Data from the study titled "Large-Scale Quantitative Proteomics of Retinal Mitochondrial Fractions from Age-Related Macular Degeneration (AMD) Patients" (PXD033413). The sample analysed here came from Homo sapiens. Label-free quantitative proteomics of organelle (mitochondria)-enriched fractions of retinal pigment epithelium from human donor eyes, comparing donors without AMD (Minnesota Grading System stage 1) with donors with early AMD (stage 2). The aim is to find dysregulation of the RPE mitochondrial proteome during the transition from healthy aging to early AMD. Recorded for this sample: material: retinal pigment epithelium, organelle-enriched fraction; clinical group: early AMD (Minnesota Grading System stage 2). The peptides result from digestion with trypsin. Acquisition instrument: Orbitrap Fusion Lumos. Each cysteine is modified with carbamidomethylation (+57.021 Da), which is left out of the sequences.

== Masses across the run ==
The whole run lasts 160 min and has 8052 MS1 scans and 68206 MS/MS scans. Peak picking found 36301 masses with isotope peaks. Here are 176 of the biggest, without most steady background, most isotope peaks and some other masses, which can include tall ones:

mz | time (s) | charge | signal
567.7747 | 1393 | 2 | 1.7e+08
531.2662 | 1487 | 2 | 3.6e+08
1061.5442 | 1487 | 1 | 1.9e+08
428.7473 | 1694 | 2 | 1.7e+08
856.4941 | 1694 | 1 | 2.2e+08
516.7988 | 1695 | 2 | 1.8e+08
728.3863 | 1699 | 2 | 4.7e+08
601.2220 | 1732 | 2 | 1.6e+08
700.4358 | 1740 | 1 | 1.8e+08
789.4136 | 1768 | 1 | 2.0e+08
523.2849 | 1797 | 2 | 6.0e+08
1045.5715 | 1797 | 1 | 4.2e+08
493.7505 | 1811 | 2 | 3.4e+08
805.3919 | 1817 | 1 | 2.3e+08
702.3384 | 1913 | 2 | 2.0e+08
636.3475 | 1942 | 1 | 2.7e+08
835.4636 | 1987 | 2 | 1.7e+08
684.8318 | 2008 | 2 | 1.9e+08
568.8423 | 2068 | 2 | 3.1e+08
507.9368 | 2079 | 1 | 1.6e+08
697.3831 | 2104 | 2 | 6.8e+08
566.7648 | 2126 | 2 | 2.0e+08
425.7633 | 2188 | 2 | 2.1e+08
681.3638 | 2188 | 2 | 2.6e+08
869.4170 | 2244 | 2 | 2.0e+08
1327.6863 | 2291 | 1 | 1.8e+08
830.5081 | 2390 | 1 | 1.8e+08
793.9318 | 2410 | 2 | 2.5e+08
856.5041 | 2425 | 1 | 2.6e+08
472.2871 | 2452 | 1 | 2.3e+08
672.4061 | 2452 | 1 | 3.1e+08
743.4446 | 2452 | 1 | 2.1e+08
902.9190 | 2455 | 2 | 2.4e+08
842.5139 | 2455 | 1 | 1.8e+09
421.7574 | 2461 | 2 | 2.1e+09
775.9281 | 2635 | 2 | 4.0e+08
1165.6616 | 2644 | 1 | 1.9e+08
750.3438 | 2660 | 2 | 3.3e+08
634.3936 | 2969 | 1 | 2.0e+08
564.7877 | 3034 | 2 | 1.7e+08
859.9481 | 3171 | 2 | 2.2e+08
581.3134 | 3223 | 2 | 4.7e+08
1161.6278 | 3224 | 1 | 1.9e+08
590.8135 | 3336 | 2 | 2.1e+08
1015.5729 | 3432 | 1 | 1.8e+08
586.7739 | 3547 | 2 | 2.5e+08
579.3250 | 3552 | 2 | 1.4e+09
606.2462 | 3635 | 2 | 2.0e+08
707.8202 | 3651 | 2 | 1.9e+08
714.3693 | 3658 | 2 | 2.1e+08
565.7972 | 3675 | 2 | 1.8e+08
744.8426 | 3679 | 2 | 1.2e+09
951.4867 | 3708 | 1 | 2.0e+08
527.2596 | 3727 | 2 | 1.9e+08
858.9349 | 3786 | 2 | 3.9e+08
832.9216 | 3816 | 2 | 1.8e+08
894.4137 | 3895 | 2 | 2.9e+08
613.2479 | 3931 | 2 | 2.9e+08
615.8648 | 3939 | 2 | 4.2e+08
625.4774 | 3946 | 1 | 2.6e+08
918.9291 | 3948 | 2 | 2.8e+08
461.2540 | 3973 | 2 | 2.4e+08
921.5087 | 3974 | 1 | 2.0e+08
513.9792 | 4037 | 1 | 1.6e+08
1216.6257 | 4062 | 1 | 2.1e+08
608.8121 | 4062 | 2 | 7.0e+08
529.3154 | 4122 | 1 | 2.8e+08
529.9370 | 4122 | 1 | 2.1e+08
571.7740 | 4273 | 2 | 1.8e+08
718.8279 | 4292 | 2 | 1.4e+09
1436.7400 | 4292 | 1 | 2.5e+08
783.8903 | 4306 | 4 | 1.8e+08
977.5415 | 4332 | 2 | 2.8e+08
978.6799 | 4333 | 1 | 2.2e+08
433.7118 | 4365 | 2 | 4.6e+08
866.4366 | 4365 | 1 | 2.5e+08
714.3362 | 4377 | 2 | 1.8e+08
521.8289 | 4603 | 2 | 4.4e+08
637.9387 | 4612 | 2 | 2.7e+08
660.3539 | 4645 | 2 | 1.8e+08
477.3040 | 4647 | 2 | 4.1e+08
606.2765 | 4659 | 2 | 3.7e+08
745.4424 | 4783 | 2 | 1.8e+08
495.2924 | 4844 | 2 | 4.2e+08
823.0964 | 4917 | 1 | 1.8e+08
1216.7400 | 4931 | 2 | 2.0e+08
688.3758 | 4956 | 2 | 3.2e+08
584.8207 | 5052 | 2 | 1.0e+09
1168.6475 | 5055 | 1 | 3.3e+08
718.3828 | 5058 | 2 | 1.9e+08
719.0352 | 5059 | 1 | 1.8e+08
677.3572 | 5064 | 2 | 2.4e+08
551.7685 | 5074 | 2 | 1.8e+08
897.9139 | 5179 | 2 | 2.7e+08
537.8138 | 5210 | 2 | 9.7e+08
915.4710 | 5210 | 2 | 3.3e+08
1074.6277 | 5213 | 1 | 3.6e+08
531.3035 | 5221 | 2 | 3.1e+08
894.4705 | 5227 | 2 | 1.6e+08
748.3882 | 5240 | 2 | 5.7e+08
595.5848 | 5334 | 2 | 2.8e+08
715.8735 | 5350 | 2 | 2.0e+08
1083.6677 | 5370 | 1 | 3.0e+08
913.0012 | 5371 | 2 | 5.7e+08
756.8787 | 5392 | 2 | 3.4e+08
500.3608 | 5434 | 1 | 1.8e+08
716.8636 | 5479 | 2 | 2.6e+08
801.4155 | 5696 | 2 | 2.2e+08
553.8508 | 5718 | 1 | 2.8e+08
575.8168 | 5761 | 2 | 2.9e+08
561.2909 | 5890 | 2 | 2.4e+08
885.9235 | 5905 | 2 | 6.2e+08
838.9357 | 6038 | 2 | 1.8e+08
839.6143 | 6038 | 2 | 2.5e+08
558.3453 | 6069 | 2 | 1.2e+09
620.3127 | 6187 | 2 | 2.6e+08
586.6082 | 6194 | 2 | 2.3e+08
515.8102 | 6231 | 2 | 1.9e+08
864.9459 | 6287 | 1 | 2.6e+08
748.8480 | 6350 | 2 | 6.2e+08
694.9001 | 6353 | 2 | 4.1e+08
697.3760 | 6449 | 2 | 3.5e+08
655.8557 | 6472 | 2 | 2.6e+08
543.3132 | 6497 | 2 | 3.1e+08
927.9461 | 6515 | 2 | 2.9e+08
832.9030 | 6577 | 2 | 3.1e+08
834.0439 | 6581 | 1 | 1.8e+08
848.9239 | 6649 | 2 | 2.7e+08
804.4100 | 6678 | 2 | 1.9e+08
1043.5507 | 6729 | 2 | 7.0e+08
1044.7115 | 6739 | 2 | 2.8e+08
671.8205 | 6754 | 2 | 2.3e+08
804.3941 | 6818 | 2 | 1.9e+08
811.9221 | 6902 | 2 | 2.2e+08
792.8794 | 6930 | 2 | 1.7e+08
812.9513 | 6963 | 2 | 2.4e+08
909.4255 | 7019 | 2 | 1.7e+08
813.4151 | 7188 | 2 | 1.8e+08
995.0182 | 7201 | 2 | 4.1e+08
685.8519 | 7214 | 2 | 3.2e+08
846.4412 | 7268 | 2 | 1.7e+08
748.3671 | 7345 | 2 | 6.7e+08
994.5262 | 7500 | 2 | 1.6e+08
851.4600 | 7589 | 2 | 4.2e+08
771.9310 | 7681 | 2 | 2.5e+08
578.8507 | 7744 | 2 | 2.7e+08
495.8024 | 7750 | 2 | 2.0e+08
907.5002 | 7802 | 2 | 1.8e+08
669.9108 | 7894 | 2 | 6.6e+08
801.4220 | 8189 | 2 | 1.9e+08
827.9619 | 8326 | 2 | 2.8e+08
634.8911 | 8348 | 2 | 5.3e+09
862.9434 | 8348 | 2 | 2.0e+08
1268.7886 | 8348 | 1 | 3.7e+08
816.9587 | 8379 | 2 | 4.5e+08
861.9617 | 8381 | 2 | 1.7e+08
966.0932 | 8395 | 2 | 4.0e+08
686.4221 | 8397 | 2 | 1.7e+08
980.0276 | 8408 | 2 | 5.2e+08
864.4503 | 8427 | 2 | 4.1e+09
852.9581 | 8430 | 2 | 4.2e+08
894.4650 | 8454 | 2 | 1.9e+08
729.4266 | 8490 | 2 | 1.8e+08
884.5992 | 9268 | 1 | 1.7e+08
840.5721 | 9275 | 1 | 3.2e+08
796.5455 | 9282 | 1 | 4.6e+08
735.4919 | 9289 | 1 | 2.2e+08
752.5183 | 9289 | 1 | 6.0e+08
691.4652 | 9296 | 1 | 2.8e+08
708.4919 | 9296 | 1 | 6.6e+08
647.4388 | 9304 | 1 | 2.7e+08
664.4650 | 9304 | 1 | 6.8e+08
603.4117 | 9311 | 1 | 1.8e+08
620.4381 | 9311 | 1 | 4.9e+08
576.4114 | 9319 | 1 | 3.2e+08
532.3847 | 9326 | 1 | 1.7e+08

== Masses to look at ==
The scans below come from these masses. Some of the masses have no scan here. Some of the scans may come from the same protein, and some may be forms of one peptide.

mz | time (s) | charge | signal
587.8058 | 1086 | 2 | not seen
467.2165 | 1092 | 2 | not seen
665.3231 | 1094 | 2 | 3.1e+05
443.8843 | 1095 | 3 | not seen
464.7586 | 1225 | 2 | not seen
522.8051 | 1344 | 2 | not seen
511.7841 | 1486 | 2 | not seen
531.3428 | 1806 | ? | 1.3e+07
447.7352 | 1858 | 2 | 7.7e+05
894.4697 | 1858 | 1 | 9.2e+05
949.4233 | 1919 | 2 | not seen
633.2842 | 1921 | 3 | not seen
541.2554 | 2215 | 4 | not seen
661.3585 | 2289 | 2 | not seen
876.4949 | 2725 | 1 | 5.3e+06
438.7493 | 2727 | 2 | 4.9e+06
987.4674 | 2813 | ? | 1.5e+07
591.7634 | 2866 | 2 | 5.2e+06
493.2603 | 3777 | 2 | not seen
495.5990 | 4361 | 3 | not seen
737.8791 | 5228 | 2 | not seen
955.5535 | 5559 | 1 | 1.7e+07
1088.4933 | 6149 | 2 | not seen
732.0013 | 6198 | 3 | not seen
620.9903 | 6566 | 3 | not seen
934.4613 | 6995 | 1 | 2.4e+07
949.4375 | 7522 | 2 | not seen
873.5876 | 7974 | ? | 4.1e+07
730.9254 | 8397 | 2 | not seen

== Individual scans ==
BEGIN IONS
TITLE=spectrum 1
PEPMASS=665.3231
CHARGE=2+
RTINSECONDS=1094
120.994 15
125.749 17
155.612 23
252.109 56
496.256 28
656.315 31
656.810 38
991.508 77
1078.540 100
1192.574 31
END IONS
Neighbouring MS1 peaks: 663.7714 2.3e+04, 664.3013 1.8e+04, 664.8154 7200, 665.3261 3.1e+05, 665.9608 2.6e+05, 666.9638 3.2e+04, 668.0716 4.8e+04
Hits:
1) HNSPSGHLTHSR | fairly confident, 90%
From: Testis-expressed protein 2 (TEX2, Q8IWB9)
Peak identities:
- 252.109: b2
- 496.256: y9++
- 656.315: prec-H2O++
- 656.810: prec-NH3++
- 991.508: y9
- 1078.540: y10
- 1192.574: y11

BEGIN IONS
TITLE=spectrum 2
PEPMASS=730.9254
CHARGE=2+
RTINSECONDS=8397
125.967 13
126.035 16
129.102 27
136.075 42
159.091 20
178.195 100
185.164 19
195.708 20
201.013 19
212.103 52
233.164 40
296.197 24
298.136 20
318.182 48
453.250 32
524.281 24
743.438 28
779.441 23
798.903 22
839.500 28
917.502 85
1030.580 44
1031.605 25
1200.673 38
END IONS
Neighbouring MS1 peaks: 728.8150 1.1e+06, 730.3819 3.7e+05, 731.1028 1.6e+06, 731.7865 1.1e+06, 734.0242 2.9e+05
Hits:
1) LFGLLSSPLSSLAR | fairly confident, 90%
From: Regulator of G-protein signaling 20 (RGS20, O76081)
Peak identities:
- 233.164: a2
- 318.182: b3
- 743.438: y7
- 917.502: y9
- 1030.580: y10
- 1200.673: y12

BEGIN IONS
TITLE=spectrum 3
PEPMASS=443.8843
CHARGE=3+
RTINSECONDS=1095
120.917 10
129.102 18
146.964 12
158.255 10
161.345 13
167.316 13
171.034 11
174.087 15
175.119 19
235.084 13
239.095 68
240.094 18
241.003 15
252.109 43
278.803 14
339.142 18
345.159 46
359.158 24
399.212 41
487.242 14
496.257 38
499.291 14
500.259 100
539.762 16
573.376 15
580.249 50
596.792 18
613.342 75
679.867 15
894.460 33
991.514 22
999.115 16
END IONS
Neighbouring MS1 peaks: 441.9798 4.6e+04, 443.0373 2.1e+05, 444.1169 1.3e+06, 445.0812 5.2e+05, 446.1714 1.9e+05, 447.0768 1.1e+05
The same neutral mass as scan 1, in a different charge state and at about the same time. Recurring here: scan 1's b2, y9 and y9++.
Hits:
1) HNSPSGHLTHSR | confident, 99%
From: Testis-expressed protein 2 (TEX2, Q8IWB9)
Peak identities:
- 175.119: y1
- 235.084: b2-NH3
- 252.109: b2
- 339.142: b3
- 359.158: b7++
- 399.212: y3
- 496.257: y9++
- 500.259: y4
- 580.249: b6
- 596.792: y11++
- 613.342: y5
- 894.460: y8
- 991.514: y9

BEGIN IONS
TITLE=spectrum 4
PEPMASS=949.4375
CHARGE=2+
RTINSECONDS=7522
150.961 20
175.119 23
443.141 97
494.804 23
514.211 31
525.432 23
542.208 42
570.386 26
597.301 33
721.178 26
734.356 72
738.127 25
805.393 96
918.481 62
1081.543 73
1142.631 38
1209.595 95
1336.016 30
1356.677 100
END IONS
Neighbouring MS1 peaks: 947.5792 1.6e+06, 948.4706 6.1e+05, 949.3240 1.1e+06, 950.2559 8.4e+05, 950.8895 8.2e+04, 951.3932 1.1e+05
Hits:
1) PDDDVFQYLAHTYASR | confident, 99%
From: Carboxypeptidase M (CPM, P14384)
Peak identities:
- 175.119: y1
- 443.141: b4
- 514.211: a5
- 542.208: b5
- 597.301: y5
- 734.356: y6
- 805.393: y7
- 918.481: y8
- 1081.543: y9
- 1209.595: y10
- 1356.677: y11

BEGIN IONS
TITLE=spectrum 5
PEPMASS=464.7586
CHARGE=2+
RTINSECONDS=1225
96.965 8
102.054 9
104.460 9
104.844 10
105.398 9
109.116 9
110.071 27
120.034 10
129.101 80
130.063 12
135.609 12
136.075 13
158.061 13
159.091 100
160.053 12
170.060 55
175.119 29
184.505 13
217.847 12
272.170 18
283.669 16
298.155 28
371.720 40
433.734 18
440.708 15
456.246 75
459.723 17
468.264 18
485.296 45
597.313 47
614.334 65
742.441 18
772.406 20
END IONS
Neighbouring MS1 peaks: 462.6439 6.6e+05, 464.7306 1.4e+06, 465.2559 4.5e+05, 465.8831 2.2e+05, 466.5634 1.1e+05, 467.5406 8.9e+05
Hits:
1) WKEGRPR | confident, 98%
From: Pre-B-cell leukemia transcription factor-interacting protein 1 (PBXIP1, Q96AQ6)
Peak identities:
- 102.054: imm(E)
- 159.091: imm(W)
- 175.119: y1
- 272.170: y2
- 298.155: b2-NH3
- 371.720: y6++
- 456.246: prec-NH3++
- 468.264: y4-NH3
- 485.296: y4
- 597.313: y5-NH3
- 614.334: y5
- 742.441: y6

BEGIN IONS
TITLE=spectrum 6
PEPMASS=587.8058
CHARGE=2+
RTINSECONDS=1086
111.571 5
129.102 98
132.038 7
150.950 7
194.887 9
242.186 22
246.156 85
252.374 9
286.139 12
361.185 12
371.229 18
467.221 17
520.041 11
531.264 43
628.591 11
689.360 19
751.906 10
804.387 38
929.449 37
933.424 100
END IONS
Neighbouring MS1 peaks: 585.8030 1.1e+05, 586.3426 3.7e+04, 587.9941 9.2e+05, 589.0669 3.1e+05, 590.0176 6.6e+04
Hits:
1) LKEDAEKDAR | confident, 99%
From: Guanine nucleotide-binding protein G(t) subunit alpha-1 (GNAT1, P11488)
Peak identities:
- 242.186: b2
- 246.156: y2
- 361.185: y3
- 371.229: b3
- 467.221: y8++
- 531.264: y9++
- 689.360: y6
- 804.387: y7
- 929.449: b8
- 933.424: y8

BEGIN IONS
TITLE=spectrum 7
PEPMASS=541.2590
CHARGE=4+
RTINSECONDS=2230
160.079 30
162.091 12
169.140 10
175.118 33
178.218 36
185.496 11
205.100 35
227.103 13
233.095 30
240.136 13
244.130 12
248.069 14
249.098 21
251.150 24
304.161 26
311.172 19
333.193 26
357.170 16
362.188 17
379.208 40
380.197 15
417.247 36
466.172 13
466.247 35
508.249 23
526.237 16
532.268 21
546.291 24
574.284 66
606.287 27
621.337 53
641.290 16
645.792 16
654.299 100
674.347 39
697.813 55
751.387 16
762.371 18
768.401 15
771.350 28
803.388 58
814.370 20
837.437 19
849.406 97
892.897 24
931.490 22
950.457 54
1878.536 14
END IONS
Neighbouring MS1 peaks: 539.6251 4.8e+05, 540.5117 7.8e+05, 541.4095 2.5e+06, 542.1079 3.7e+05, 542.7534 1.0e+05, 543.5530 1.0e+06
Hits:
1) IQHLEFSCSEKEQEIER | confident, 99%
From: Voltage-gated hydrogen channel 1 (HVCN1, Q96D96)
Peak identities:
- 175.118: y1
- 248.069: internal-SC
- 251.150: internal-HL
- 304.161: y2
- 311.172: b5++
- 362.188: b3-NH3
- 379.208: b3
- 417.247: y3
- 466.247: y7++
- 508.249: internal-QHLE
- 546.291: y4
- 574.284: y9++
- 621.337: b5
- 645.792: y10-NH3++
- 654.299: y10++
- 674.347: y5
- 697.813: y11++
- 751.387: b6-NH3
- 768.401: b6
- 771.350: y12++
- 803.388: y6
- 837.437: b7-H2O
- 931.490: y7

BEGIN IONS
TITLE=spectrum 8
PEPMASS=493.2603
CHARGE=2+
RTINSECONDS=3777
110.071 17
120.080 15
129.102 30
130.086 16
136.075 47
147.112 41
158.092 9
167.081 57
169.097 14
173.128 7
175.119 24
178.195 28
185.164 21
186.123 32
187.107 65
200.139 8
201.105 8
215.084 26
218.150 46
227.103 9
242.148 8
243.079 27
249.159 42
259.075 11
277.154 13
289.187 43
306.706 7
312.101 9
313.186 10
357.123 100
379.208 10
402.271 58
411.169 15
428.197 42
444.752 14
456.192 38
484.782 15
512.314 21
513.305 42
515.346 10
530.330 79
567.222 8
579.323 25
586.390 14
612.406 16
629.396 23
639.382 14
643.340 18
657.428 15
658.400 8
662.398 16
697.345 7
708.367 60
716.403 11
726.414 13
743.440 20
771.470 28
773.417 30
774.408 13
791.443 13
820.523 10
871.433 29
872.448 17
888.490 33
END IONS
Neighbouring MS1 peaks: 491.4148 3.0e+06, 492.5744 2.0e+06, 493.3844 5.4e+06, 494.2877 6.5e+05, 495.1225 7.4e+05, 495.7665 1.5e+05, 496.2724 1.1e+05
Hits:
1) (-17.03)-QMNVQLAAK | confident, 99%
From: Voltage-gated hydrogen channel 1 (HVCN1, Q96D96)
Peak identities:
- 129.102: y1-H2O
- 130.086: y1-NH3
- 147.112: y1
- 200.139: y2-H2O
- 215.084: a2
- 218.150: y2
- 243.079: b2
- 289.187: y3
- 313.186: internal-QLA
- 357.123: b3
- 402.271: y4
- 428.197: a4
- 456.192: b4
- 513.305: y5-NH3
- 530.330: y5
- 567.222: b5-NH3
- 629.396: y6
- 726.414: y7-NH3
- 743.440: y7

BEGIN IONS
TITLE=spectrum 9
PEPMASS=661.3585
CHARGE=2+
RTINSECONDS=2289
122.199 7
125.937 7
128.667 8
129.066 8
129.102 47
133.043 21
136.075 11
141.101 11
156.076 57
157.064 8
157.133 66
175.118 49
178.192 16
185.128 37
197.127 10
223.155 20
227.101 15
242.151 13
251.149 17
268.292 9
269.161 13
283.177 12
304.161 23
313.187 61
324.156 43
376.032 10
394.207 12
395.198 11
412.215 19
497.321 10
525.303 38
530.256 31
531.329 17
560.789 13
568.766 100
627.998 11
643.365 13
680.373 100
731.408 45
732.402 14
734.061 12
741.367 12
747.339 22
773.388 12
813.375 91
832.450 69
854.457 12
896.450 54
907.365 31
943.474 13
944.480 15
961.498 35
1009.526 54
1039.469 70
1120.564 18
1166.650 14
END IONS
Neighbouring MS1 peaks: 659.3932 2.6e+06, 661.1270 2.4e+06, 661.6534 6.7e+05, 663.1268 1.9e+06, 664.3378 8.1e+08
Hits:
1) ALQLSEPGKEIH | confident, 99%
From: Transmembrane protein 126A (TMEM126A, Q9H061)
Peak identities:
- 156.076: y1
- 157.133: a2
- 185.128: b2
- 251.149: y2-H2O
- 269.161: y2
- 283.177: internal-PGK
- 313.187: b3
- 412.215: internal-EPGK
- 525.303: internal-PGKEI
- 560.789: y10-NH3++
- 680.373: y6
- 896.450: y8
- 1009.526: y9
- 1120.564: y10-NH3
- 1166.650: b11
Probable co-eluting peptide: KMEDSVGCLETAEEVKR [z=3] - y1 175.118, y4 531.329, y6 731.408, y7 832.450, b8 907.365, y8 961.498

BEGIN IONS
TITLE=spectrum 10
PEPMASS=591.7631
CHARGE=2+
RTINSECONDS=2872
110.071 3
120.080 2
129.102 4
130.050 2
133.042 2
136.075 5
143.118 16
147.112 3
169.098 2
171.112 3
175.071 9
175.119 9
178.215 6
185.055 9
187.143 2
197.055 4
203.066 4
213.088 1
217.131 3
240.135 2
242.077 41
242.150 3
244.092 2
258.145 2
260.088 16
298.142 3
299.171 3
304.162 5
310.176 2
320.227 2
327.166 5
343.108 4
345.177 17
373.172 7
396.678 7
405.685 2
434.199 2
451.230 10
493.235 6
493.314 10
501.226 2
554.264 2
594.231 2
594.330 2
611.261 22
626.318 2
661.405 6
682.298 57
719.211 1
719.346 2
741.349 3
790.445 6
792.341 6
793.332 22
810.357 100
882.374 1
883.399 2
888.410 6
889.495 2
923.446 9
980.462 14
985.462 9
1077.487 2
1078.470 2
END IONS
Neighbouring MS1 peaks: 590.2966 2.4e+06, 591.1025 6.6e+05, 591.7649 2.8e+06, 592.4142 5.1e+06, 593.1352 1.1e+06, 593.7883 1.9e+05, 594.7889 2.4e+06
Hits:
1) DSGIQACFER | confident, 99%
From: Guanine nucleotide-binding protein G(t) subunit alpha-1 (GNAT1, P11488)
Peak identities:
- 120.080: imm(F)
- 133.042: imm(C(cam))
- 143.118: internal-GI-CO
- 171.112: internal-GI
- 175.071: a2
- 175.119: y1
- 185.055: b2-H2O
- 203.066: b2
- 240.135: internal-SGI-H2O
- 242.077: b3-H2O
- 242.150: internal-IQ
- 258.145: internal-SGI
- 260.088: b3
- 299.171: internal-GIQ
- 304.162: y2
- 345.177: a4
- 373.172: b4
- 396.678: y6-H2O++
- 405.685: y6++
- 434.199: y3-NH3
- 451.230: y3
- 501.226: b5
- 594.231: y4-NH3
- 611.261: y4
- 682.298: y5
- 792.341: y6-H2O
- 793.332: y6-NH3
- 810.357: y6
- 923.446: y7
- 980.462: y8

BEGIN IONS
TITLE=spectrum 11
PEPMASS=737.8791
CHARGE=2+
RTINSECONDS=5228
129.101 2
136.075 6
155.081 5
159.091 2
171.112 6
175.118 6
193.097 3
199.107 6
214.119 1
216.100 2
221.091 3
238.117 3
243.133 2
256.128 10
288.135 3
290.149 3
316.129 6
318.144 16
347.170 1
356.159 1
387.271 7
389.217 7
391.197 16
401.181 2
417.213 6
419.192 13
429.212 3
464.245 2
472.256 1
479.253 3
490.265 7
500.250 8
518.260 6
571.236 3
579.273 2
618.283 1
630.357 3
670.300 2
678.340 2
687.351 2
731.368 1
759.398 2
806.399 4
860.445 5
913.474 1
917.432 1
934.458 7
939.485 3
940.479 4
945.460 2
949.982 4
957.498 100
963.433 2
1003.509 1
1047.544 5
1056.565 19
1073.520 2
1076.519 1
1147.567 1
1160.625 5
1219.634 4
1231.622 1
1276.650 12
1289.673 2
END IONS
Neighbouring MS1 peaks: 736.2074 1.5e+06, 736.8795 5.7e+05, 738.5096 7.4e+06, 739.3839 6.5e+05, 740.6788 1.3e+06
Hits:
1) TPGYVPTEQDVLR | confident, 99%
From: Guanine nucleotide-binding protein G(t) subunit alpha-1 (GNAT1, P11488)
Peak identities:
- 136.075: imm(Y)
- 155.081: internal-PG
- 171.112: a2
- 175.118: y1
- 193.097: internal-GY-CO
- 199.107: b2
- 221.091: internal-GY
- 238.117: b3-H2O
- 256.128: b3
- 318.144: internal-PGY
- 387.271: y3
- 391.197: a4
- 401.181: b4-H2O
- 417.213: internal-PGYV
- 419.192: b4
- 479.253: y8++
- 490.265: a5
- 500.250: b5-H2O
- 518.260: b5
- 571.236: internal-PTEQD
- 630.357: y5
- 670.300: internal-PTEQDV
- 687.351: y12++
- 759.398: y6
- 860.445: y7
- 939.485: y8-H2O
- 940.479: y8-NH3
- 957.498: y8
- 1056.565: y9
- 1219.634: y10
- 1276.650: y11

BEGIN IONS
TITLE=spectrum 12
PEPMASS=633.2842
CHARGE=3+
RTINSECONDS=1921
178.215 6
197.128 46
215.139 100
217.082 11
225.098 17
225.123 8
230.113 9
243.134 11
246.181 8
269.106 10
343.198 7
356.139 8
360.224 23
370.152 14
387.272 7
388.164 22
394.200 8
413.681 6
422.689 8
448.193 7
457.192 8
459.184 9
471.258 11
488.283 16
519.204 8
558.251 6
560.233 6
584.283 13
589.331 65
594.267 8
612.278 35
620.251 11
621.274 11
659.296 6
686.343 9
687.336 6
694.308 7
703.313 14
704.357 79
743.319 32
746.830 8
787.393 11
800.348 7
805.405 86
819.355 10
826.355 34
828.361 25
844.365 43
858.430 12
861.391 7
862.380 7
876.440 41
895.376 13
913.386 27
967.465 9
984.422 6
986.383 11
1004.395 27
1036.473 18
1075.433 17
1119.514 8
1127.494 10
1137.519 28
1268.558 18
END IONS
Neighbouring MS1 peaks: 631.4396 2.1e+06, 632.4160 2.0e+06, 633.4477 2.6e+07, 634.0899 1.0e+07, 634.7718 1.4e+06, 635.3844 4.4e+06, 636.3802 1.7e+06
Hits:
1) EIYSHMTCATDTQNVK | confident, 99%
From: Guanine nucleotide-binding protein G(t) subunit alpha-1 (GNAT1, P11488) (or a close relative)
Peak identities:
- 215.139: a2
- 217.082: internal-TD
- 225.098: internal-SH
- 225.123: b2-H2O
- 230.113: internal-TQ
- 243.134: b2
- 246.181: y2
- 269.106: internal-HM
- 343.198: y3-NH3
- 356.139: internal-SHM
- 360.224: y3
- 370.152: internal-HMT
- 388.164: internal-YSH
- 394.200: y7-H2O++
- 422.689: b7-H2O++
- 459.184: internal-DTQN
- 471.258: y4-NH3
- 488.283: y4
- 519.204: internal-YSHM
- 589.331: y5
- 612.278: b5-H2O
- 686.343: y6-H2O
- 687.336: y6-NH3
- 694.308: y12-H2O++
- 703.313: y12++
- 704.357: y6
- 743.319: b6-H2O
- 746.830: y13++
- 787.393: y7-H2O
- 805.405: y7
- 819.355: y14-H2O++
- 828.361: y14++
- 844.365: b7-H2O
- 858.430: y8-H2O
- 862.380: b7
- 876.440: y8
- 1004.395: b8-H2O
- 1036.473: y9
- 1075.433: b9-H2O
- 1119.514: y10-H2O
- 1137.519: y10
- 1268.558: y11

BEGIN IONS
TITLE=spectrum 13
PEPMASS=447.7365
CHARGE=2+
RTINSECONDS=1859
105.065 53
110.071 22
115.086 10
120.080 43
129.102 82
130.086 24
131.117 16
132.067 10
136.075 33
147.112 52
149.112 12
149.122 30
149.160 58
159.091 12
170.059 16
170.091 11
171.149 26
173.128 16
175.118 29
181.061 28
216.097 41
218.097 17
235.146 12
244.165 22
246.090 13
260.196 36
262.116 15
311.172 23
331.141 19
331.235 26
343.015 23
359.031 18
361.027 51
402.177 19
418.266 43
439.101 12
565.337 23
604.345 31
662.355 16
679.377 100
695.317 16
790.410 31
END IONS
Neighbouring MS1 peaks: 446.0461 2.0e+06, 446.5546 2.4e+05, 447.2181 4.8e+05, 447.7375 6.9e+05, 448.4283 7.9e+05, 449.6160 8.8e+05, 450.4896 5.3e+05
Hits:
1) SQNFSALK | confident, 99%
From: Carboxypeptidase M (CPM, P14384)
Peak identities:
- 120.080: imm(F)
- 129.102: y1-H2O
- 130.086: y1-NH3
- 147.112: y1
- 216.097: b2
- 260.196: y2
- 331.235: y3
- 418.266: y4
- 565.337: y5
- 662.355: y6-NH3
- 679.377: y6
- 790.410: y7-NH3

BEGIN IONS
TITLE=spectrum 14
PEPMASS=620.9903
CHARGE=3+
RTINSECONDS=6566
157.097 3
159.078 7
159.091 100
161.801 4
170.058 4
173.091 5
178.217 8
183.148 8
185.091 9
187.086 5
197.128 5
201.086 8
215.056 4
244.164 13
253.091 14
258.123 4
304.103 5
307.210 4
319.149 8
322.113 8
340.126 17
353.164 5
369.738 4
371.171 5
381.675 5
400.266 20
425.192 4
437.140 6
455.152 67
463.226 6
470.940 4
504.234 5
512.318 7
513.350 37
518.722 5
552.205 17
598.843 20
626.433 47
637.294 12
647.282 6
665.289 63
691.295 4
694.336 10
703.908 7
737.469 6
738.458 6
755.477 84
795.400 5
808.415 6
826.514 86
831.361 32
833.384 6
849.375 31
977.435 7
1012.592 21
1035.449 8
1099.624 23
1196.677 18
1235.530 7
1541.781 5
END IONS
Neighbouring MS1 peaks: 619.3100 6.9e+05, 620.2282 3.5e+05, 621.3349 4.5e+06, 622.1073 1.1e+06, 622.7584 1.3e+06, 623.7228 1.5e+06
Hits:
1) DSHDPLPSWAELLRPK | confident, 99%
From: Pre-B-cell leukemia transcription factor-interacting protein 1 (PBXIP1, Q96AQ6)
Peak identities:
- 157.097: internal-PS-CO
- 159.091: imm(W)
- 173.091: internal-AE-CO
- 185.091: internal-PS
- 201.086: internal-AE
- 244.164: y2
- 253.091: internal-HD
- 258.123: internal-WA
- 322.113: b3-H2O
- 340.126: b3
- 371.171: internal-PSW
- 381.675: b7++
- 400.266: y3
- 425.192: b8++
- 437.140: b4-H2O
- 455.152: b4
- 512.318: internal-ELLR
- 513.350: y4
- 552.205: b5
- 598.843: y10++
- 626.433: y5
- 637.294: a6
- 647.282: b6-H2O
- 665.289: b6
- 703.908: y12++
- 737.469: y6-H2O
- 755.477: y6
- 826.514: y7
- 831.361: b8-H2O
- 849.375: b8
- 1012.592: y8
- 1035.449: b9
- 1099.624: y9
- 1196.677: y10
- 1235.530: b11

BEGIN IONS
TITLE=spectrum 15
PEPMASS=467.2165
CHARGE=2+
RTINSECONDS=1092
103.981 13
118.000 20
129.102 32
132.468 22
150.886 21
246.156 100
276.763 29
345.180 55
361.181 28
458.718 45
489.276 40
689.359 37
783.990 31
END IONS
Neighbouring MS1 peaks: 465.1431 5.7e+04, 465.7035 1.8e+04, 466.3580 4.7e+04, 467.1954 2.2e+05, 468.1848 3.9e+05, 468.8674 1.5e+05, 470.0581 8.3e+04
Relative to scan 6, the neutral mass is about 241.18 Da lighter. Recurring here: scan 6's y2, y3 and y6.
Hits:
1) EDAEKDAR | confident, 99%
From: Guanine nucleotide-binding protein G(t) subunit alpha-1 (GNAT1, P11488)
Peak identities:
- 246.156: y2
- 345.180: y6++
- 361.181: y3
- 489.276: y4
- 689.359: y6

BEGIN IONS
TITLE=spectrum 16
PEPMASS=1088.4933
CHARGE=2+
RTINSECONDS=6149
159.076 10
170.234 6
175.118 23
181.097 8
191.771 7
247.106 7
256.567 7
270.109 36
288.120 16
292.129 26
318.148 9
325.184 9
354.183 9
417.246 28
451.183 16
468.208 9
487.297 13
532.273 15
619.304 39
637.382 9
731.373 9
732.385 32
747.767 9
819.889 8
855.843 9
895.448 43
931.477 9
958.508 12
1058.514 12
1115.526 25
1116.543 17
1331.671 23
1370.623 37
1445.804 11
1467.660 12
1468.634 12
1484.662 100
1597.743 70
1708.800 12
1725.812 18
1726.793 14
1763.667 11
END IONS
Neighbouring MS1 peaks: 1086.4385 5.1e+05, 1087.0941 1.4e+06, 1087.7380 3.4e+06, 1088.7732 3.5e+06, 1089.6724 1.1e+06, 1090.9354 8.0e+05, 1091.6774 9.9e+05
Hits:
1) ASEYQLND(-18.01)SAGYYLSDLER | leaning, 65%
2) ASEYQLNDS(-18.01)AGYYLSDLER | doubtful, 25%
These differ only in where the modification sits.
From: Guanine nucleotide-binding protein G(t) subunit alpha-1 (GNAT1, P11488)
Peak identities, taking the likeliest candidate:
- 159.076: b2
- 175.118: y1
- 270.109: b3-H2O
- 288.120: b3
- 292.129: internal-YQ
- 417.246: y3
- 451.183: b4
- 532.273: y4
- 619.304: y5
- 732.385: y6
- 895.448: y7
- 1058.514: y8
- 1115.526: y9
- 1370.623: y12
- 1484.662: y13
- 1597.743: y14
- 1708.800: y15-NH3
- 1725.812: y15

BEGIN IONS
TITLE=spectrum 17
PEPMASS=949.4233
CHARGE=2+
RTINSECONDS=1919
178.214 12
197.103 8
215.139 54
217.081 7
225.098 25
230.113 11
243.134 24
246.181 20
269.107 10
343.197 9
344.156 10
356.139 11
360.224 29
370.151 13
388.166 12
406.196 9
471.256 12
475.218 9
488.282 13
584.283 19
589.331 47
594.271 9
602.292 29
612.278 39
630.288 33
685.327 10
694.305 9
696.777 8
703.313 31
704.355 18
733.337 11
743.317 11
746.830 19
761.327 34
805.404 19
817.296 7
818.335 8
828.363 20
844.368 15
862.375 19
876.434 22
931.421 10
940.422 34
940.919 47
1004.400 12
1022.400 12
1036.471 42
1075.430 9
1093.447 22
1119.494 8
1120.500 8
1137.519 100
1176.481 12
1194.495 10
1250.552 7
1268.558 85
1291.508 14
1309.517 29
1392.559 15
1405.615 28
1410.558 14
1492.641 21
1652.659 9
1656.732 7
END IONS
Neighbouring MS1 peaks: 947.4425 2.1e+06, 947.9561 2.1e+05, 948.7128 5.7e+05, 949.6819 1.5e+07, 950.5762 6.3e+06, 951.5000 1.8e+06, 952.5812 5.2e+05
The same neutral mass as scan 12, at another charge and at about the same time. Shared peaks include that scan's y7, y8, y9, y10, y11, y12++, y13++ and y14++.
Hits:
1) EIYSHMTCATDTQNVK | confident, 99%
From: Guanine nucleotide-binding protein G(t) subunit alpha-1 (GNAT1, P11488) (or a close relative)
Peak identities:
- 197.103: internal-SH-CO
- 215.139: a2
- 217.081: internal-TD
- 225.098: internal-SH
- 230.113: internal-TQ
- 243.134: b2
- 246.181: y2
- 269.107: internal-HM
- 343.197: y3-NH3
- 344.156: internal-TQN
- 356.139: internal-SHM
- 360.224: y3
- 370.151: internal-HMT
- 406.196: b3
- 471.256: y4-NH3
- 475.218: b4-H2O
- 488.282: y4
- 589.331: y5
- 602.292: a5
- 612.278: b5-H2O
- 630.288: b5
- 694.305: y12-H2O++
- 696.777: b12-H2O++
- 703.313: y12++
- 704.355: y6
- 733.337: a6
- 743.317: b6-H2O
- 746.830: y13++
- 761.327: b6
- 805.404: y7
- 828.363: y14++
- 844.368: b7-H2O
- 862.375: b7
- 876.434: y8
- 940.422: prec-H2O++
- 940.919: prec-NH3++
- 1004.400: b8-H2O
- 1022.400: b8
- 1036.471: y9
- 1075.430: b9-H2O
- 1093.447: b9
- 1120.500: y10-NH3
- 1137.519: y10
- 1176.481: b10-H2O
- 1194.495: b10
- 1250.552: y11-H2O
- 1268.558: y11
- 1291.508: b11-H2O
- 1309.517: b11
- 1392.559: b12-H2O
- 1405.615: y12
- 1410.558: b12
- 1492.641: y13
- 1652.659: b14

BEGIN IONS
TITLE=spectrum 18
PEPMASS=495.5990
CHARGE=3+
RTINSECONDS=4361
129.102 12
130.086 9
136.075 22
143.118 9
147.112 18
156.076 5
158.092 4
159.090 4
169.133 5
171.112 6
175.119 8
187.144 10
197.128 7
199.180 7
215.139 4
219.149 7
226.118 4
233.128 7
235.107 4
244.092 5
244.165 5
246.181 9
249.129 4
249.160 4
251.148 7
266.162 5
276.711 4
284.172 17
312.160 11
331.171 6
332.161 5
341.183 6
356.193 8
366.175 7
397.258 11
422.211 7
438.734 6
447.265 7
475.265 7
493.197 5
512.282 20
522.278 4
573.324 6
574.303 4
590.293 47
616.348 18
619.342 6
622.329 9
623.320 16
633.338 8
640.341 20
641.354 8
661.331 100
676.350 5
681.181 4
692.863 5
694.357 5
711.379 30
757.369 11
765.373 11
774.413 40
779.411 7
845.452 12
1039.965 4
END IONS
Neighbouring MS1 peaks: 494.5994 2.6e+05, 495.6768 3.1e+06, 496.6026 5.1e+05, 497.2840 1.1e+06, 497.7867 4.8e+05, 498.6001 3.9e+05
Hits:
1) (-17.03)-QLLHDALAQDLHK | confident, 99%
From: Aldehyde dehydrogenase family 3 member B1 (ALDH3B1, P43353)
Peak identities:
- 129.102: y1-H2O
- 130.086: y1-NH3
- 147.112: y1
- 197.128: a2
- 244.092: internal-QD
- 251.148: internal-LH
- 266.162: y2-H2O
- 284.172: y2
- 312.160: y5-NH3++
- 331.171: b6++
- 356.193: y6++
- 366.175: internal-LHD
- 397.258: y3
- 475.265: b4
- 512.282: y4
- 574.303: y10++
- 590.293: b5
- 622.329: y5-H2O
- 623.320: y5-NH3
- 633.338: a6
- 640.341: y5
- 661.331: b6
- 694.357: y6-NH3
- 711.379: y6
- 774.413: b7
- 845.452: b8

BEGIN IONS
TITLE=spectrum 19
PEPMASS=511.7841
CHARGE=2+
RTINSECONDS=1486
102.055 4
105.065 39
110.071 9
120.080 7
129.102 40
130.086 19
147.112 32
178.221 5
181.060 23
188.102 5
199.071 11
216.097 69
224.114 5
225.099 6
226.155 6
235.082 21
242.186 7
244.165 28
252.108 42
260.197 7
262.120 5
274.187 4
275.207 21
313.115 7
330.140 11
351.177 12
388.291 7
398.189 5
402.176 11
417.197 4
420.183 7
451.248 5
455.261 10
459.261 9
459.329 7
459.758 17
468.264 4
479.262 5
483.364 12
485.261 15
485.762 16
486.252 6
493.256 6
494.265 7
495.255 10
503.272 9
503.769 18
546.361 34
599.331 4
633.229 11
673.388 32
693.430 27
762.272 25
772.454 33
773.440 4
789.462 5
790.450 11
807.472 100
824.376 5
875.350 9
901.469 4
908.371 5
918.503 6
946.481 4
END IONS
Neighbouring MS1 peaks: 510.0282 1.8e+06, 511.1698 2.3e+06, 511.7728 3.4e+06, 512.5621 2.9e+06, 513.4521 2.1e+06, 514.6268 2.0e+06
Against scan 13, this peptide measures about 128.10 Da heavier. The peaks in common include scan 13's b2 and y1. Shifted by that mass: scan 13's y2 to 388.291 (y3 here), y3 to 459.329 (y4 here), y4 to 546.361 (y5 here), y5 to 693.430 (y6 here), y6 to 807.472 (y7 here).
Hits:
1) SQNFSALKK | confident, 99%
From: Carboxypeptidase M (CPM, P14384)
Peak identities:
- 120.080: imm(F)
- 129.102: y1-H2O
- 130.086: y1-NH3
- 147.112: y1
- 188.102: a2
- 199.071: b2-NH3
- 216.097: b2
- 242.186: internal-LK
- 262.120: internal-NF
- 275.207: y2
- 313.115: b3-NH3
- 330.140: b3
- 388.291: y3
- 459.261: y8-H2O++
- 459.329: y4
- 459.758: y8-NH3++
- 468.264: y8++
- 503.272: prec-NH3++
- 546.361: y5
- 693.430: y6
- 789.462: y7-H2O
- 790.450: y7-NH3
- 807.472: y7
- 918.503: y8-NH3

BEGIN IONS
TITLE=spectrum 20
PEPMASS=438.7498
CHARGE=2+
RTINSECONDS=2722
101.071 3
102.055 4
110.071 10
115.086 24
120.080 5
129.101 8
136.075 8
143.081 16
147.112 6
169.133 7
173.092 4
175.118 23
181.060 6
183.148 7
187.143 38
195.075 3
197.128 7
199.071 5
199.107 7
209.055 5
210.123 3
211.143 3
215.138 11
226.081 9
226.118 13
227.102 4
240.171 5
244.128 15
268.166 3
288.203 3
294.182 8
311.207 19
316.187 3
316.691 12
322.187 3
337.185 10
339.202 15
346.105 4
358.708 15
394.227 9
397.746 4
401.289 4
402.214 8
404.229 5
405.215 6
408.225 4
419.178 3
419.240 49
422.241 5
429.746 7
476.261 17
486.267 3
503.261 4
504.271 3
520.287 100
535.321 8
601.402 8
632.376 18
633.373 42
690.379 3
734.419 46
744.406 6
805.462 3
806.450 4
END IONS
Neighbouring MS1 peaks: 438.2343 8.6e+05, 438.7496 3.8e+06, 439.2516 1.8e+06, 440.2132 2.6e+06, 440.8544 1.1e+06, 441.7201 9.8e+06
Hits:
1) AATITPFR | confident, 99%
From: NAD(P) transhydrogenase, mitochondrial (NNT, Q13423)
Peak identities:
- 115.086: a2
- 120.080: imm(F)
- 143.081: b2
- 173.092: internal-AT
- 175.118: y1
- 187.143: internal-TI-CO
- 197.128: internal-TI-H2O
- 199.107: internal-TP
- 215.138: internal-TI
- 226.118: b3-H2O
- 244.128: b3
- 316.187: internal-TIT
- 322.187: y2
- 339.202: b4-H2O
- 358.708: y6-H2O++
- 394.227: y7-H2O++
- 402.214: y3-NH3
- 419.240: y3
- 429.746: prec-H2O++
- 503.261: y4-NH3
- 520.287: y4
- 633.373: y5
- 734.419: y6
- 805.462: y7

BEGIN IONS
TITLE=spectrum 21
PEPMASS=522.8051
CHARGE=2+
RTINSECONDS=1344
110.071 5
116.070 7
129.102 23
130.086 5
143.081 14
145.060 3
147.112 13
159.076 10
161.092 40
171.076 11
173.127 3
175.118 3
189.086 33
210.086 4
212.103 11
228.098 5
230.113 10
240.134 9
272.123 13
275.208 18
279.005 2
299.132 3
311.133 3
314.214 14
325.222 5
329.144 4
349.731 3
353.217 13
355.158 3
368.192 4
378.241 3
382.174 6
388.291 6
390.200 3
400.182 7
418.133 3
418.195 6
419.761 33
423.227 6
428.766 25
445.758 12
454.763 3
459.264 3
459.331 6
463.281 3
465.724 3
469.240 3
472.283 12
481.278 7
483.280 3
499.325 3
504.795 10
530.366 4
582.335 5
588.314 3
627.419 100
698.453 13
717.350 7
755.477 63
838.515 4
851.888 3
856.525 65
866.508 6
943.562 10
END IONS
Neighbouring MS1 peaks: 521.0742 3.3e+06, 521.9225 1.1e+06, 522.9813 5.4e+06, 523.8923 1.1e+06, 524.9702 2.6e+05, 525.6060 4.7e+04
Hits:
1) TSTGAPAAIKK | confident, 99%
From: Macrophage-capping protein (CAPG, P40121)
Peak identities:
- 129.102: y1-H2O
- 130.086: y1-NH3
- 143.081: internal-AA
- 147.112: y1
- 159.076: internal-TG
- 161.092: a2
- 171.076: b2-H2O
- 189.086: b2
- 212.103: internal-TGA-H2O
- 230.113: internal-TGA
- 240.134: internal-APA
- 272.123: b3-H2O
- 275.208: y2
- 314.214: y6++
- 329.144: b4-H2O
- 349.731: y7++
- 353.217: internal-PAAI
- 378.241: y8++
- 388.291: y3
- 390.200: a5
- 400.182: b5-H2O
- 418.195: b5
- 419.761: y9-H2O++
- 428.766: y9++
- 459.331: y4
- 463.281: y10-H2O++
- 472.283: y10++
- 530.366: y5
- 627.419: y6
- 698.453: y7
- 755.477: y8
- 838.515: y9-H2O
- 856.525: y9
- 943.562: y10

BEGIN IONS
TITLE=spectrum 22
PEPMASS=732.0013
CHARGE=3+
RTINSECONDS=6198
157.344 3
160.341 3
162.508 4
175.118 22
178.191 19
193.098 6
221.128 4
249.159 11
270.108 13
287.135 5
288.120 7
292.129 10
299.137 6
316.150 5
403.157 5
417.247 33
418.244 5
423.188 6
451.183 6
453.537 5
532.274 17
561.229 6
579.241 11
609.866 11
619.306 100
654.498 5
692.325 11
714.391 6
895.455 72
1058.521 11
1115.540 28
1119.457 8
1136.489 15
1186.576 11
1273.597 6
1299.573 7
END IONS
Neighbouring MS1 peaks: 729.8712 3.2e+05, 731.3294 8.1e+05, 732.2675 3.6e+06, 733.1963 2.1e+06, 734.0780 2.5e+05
Hits:
1) ASEYQLNDSAGYYLSDLER | confident, 99%
From: Guanine nucleotide-binding protein G(t) subunit alpha-1 (GNAT1, P11488)
Peak identities:
- 175.118: y1
- 270.108: b3-H2O
- 287.135: y2-NH3
- 288.120: b3
- 292.129: internal-YQ
- 316.150: internal-LSD
- 417.247: y3
- 423.188: a4
- 451.183: b4
- 532.274: y4
- 561.229: b5-H2O
- 579.241: b5
- 619.306: y5
- 692.325: b6
- 895.455: y7
- 1058.521: y8
- 1115.540: y9
- 1119.457: b11-NH3
- 1136.489: b11
- 1186.576: y10

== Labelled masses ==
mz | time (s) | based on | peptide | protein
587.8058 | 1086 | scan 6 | LKEDAEKDAR | GNAT1
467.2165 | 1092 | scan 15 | EDAEKDAR | GNAT1
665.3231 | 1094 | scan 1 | HNSPSGHLTHSR | TEX2
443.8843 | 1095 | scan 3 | HNSPSGHLTHSR | TEX2
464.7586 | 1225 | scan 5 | WKEGRPR | PBXIP1
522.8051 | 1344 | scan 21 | TSTGAPAAIKK | CAPG
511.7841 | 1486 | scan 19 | SQNFSALKK | CPM
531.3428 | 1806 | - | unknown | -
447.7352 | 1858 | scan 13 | SQNFSALK | CPM
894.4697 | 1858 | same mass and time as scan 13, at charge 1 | SQNFSALK | CPM
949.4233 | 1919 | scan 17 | EIYSHMTCATDTQNVK | GNAT1 (or a close relative)
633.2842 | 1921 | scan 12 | EIYSHMTCATDTQNVK | GNAT1 (or a close relative)
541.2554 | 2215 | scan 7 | IQHLEFSCSEKEQEIER | HVCN1
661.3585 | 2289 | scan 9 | ALQLSEPGKEIH | TMEM126A
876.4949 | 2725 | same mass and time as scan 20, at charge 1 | AATITPFR | NNT
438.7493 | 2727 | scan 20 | AATITPFR | NNT
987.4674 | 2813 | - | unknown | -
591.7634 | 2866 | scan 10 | DSGIQACFER | GNAT1
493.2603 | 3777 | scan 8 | (-17.03)-QMNVQLAAK | HVCN1
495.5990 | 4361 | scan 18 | (-17.03)-QLLHDALAQDLHK | ALDH3B1
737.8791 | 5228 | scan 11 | TPGYVPTEQDVLR | GNAT1
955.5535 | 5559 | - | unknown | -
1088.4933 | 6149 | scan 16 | ASEYQLND(-18.01)SAGYYLSDLER (site uncertain) | GNAT1
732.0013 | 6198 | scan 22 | ASEYQLNDSAGYYLSDLER | GNAT1
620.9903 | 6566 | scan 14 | DSHDPLPSWAELLRPK | PBXIP1
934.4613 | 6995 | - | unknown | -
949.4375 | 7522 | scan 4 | PDDDVFQYLAHTYASR | CPM
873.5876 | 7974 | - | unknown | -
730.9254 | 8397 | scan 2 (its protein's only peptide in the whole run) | LFGLLSSPLSSLAR | RGS20 (rests on one peptide)

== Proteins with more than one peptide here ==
- Scans 4, 13 and 19: 3 peptides of Carboxypeptidase M (CPM, P14384). These scans cover residues 217-232 and 382-390 of its 443 residues.
- Scans 5 and 14: 2 peptides of Pre-B-cell leukemia transcription factor-interacting protein 1 (PBXIP1, Q96AQ6). These scans cover residues 517-523 and 566-581 of its 731 residues.
- Scans 6, 10, 11, 12, 15, 16, 17 and 22: 6 peptides of Guanine nucleotide-binding protein G(t) subunit alpha-1 (GNAT1, P11488). These scans cover residues 19-28, 129-157, 160-172 and 314-329 of its 350 residues. 1 of the peptides could also come from a close relative.
- Scans 7 and 8: 2 peptides of Voltage-gated hydrogen channel 1 (HVCN1, Q96D96). These scans cover residues 233-258 of its 273 residues.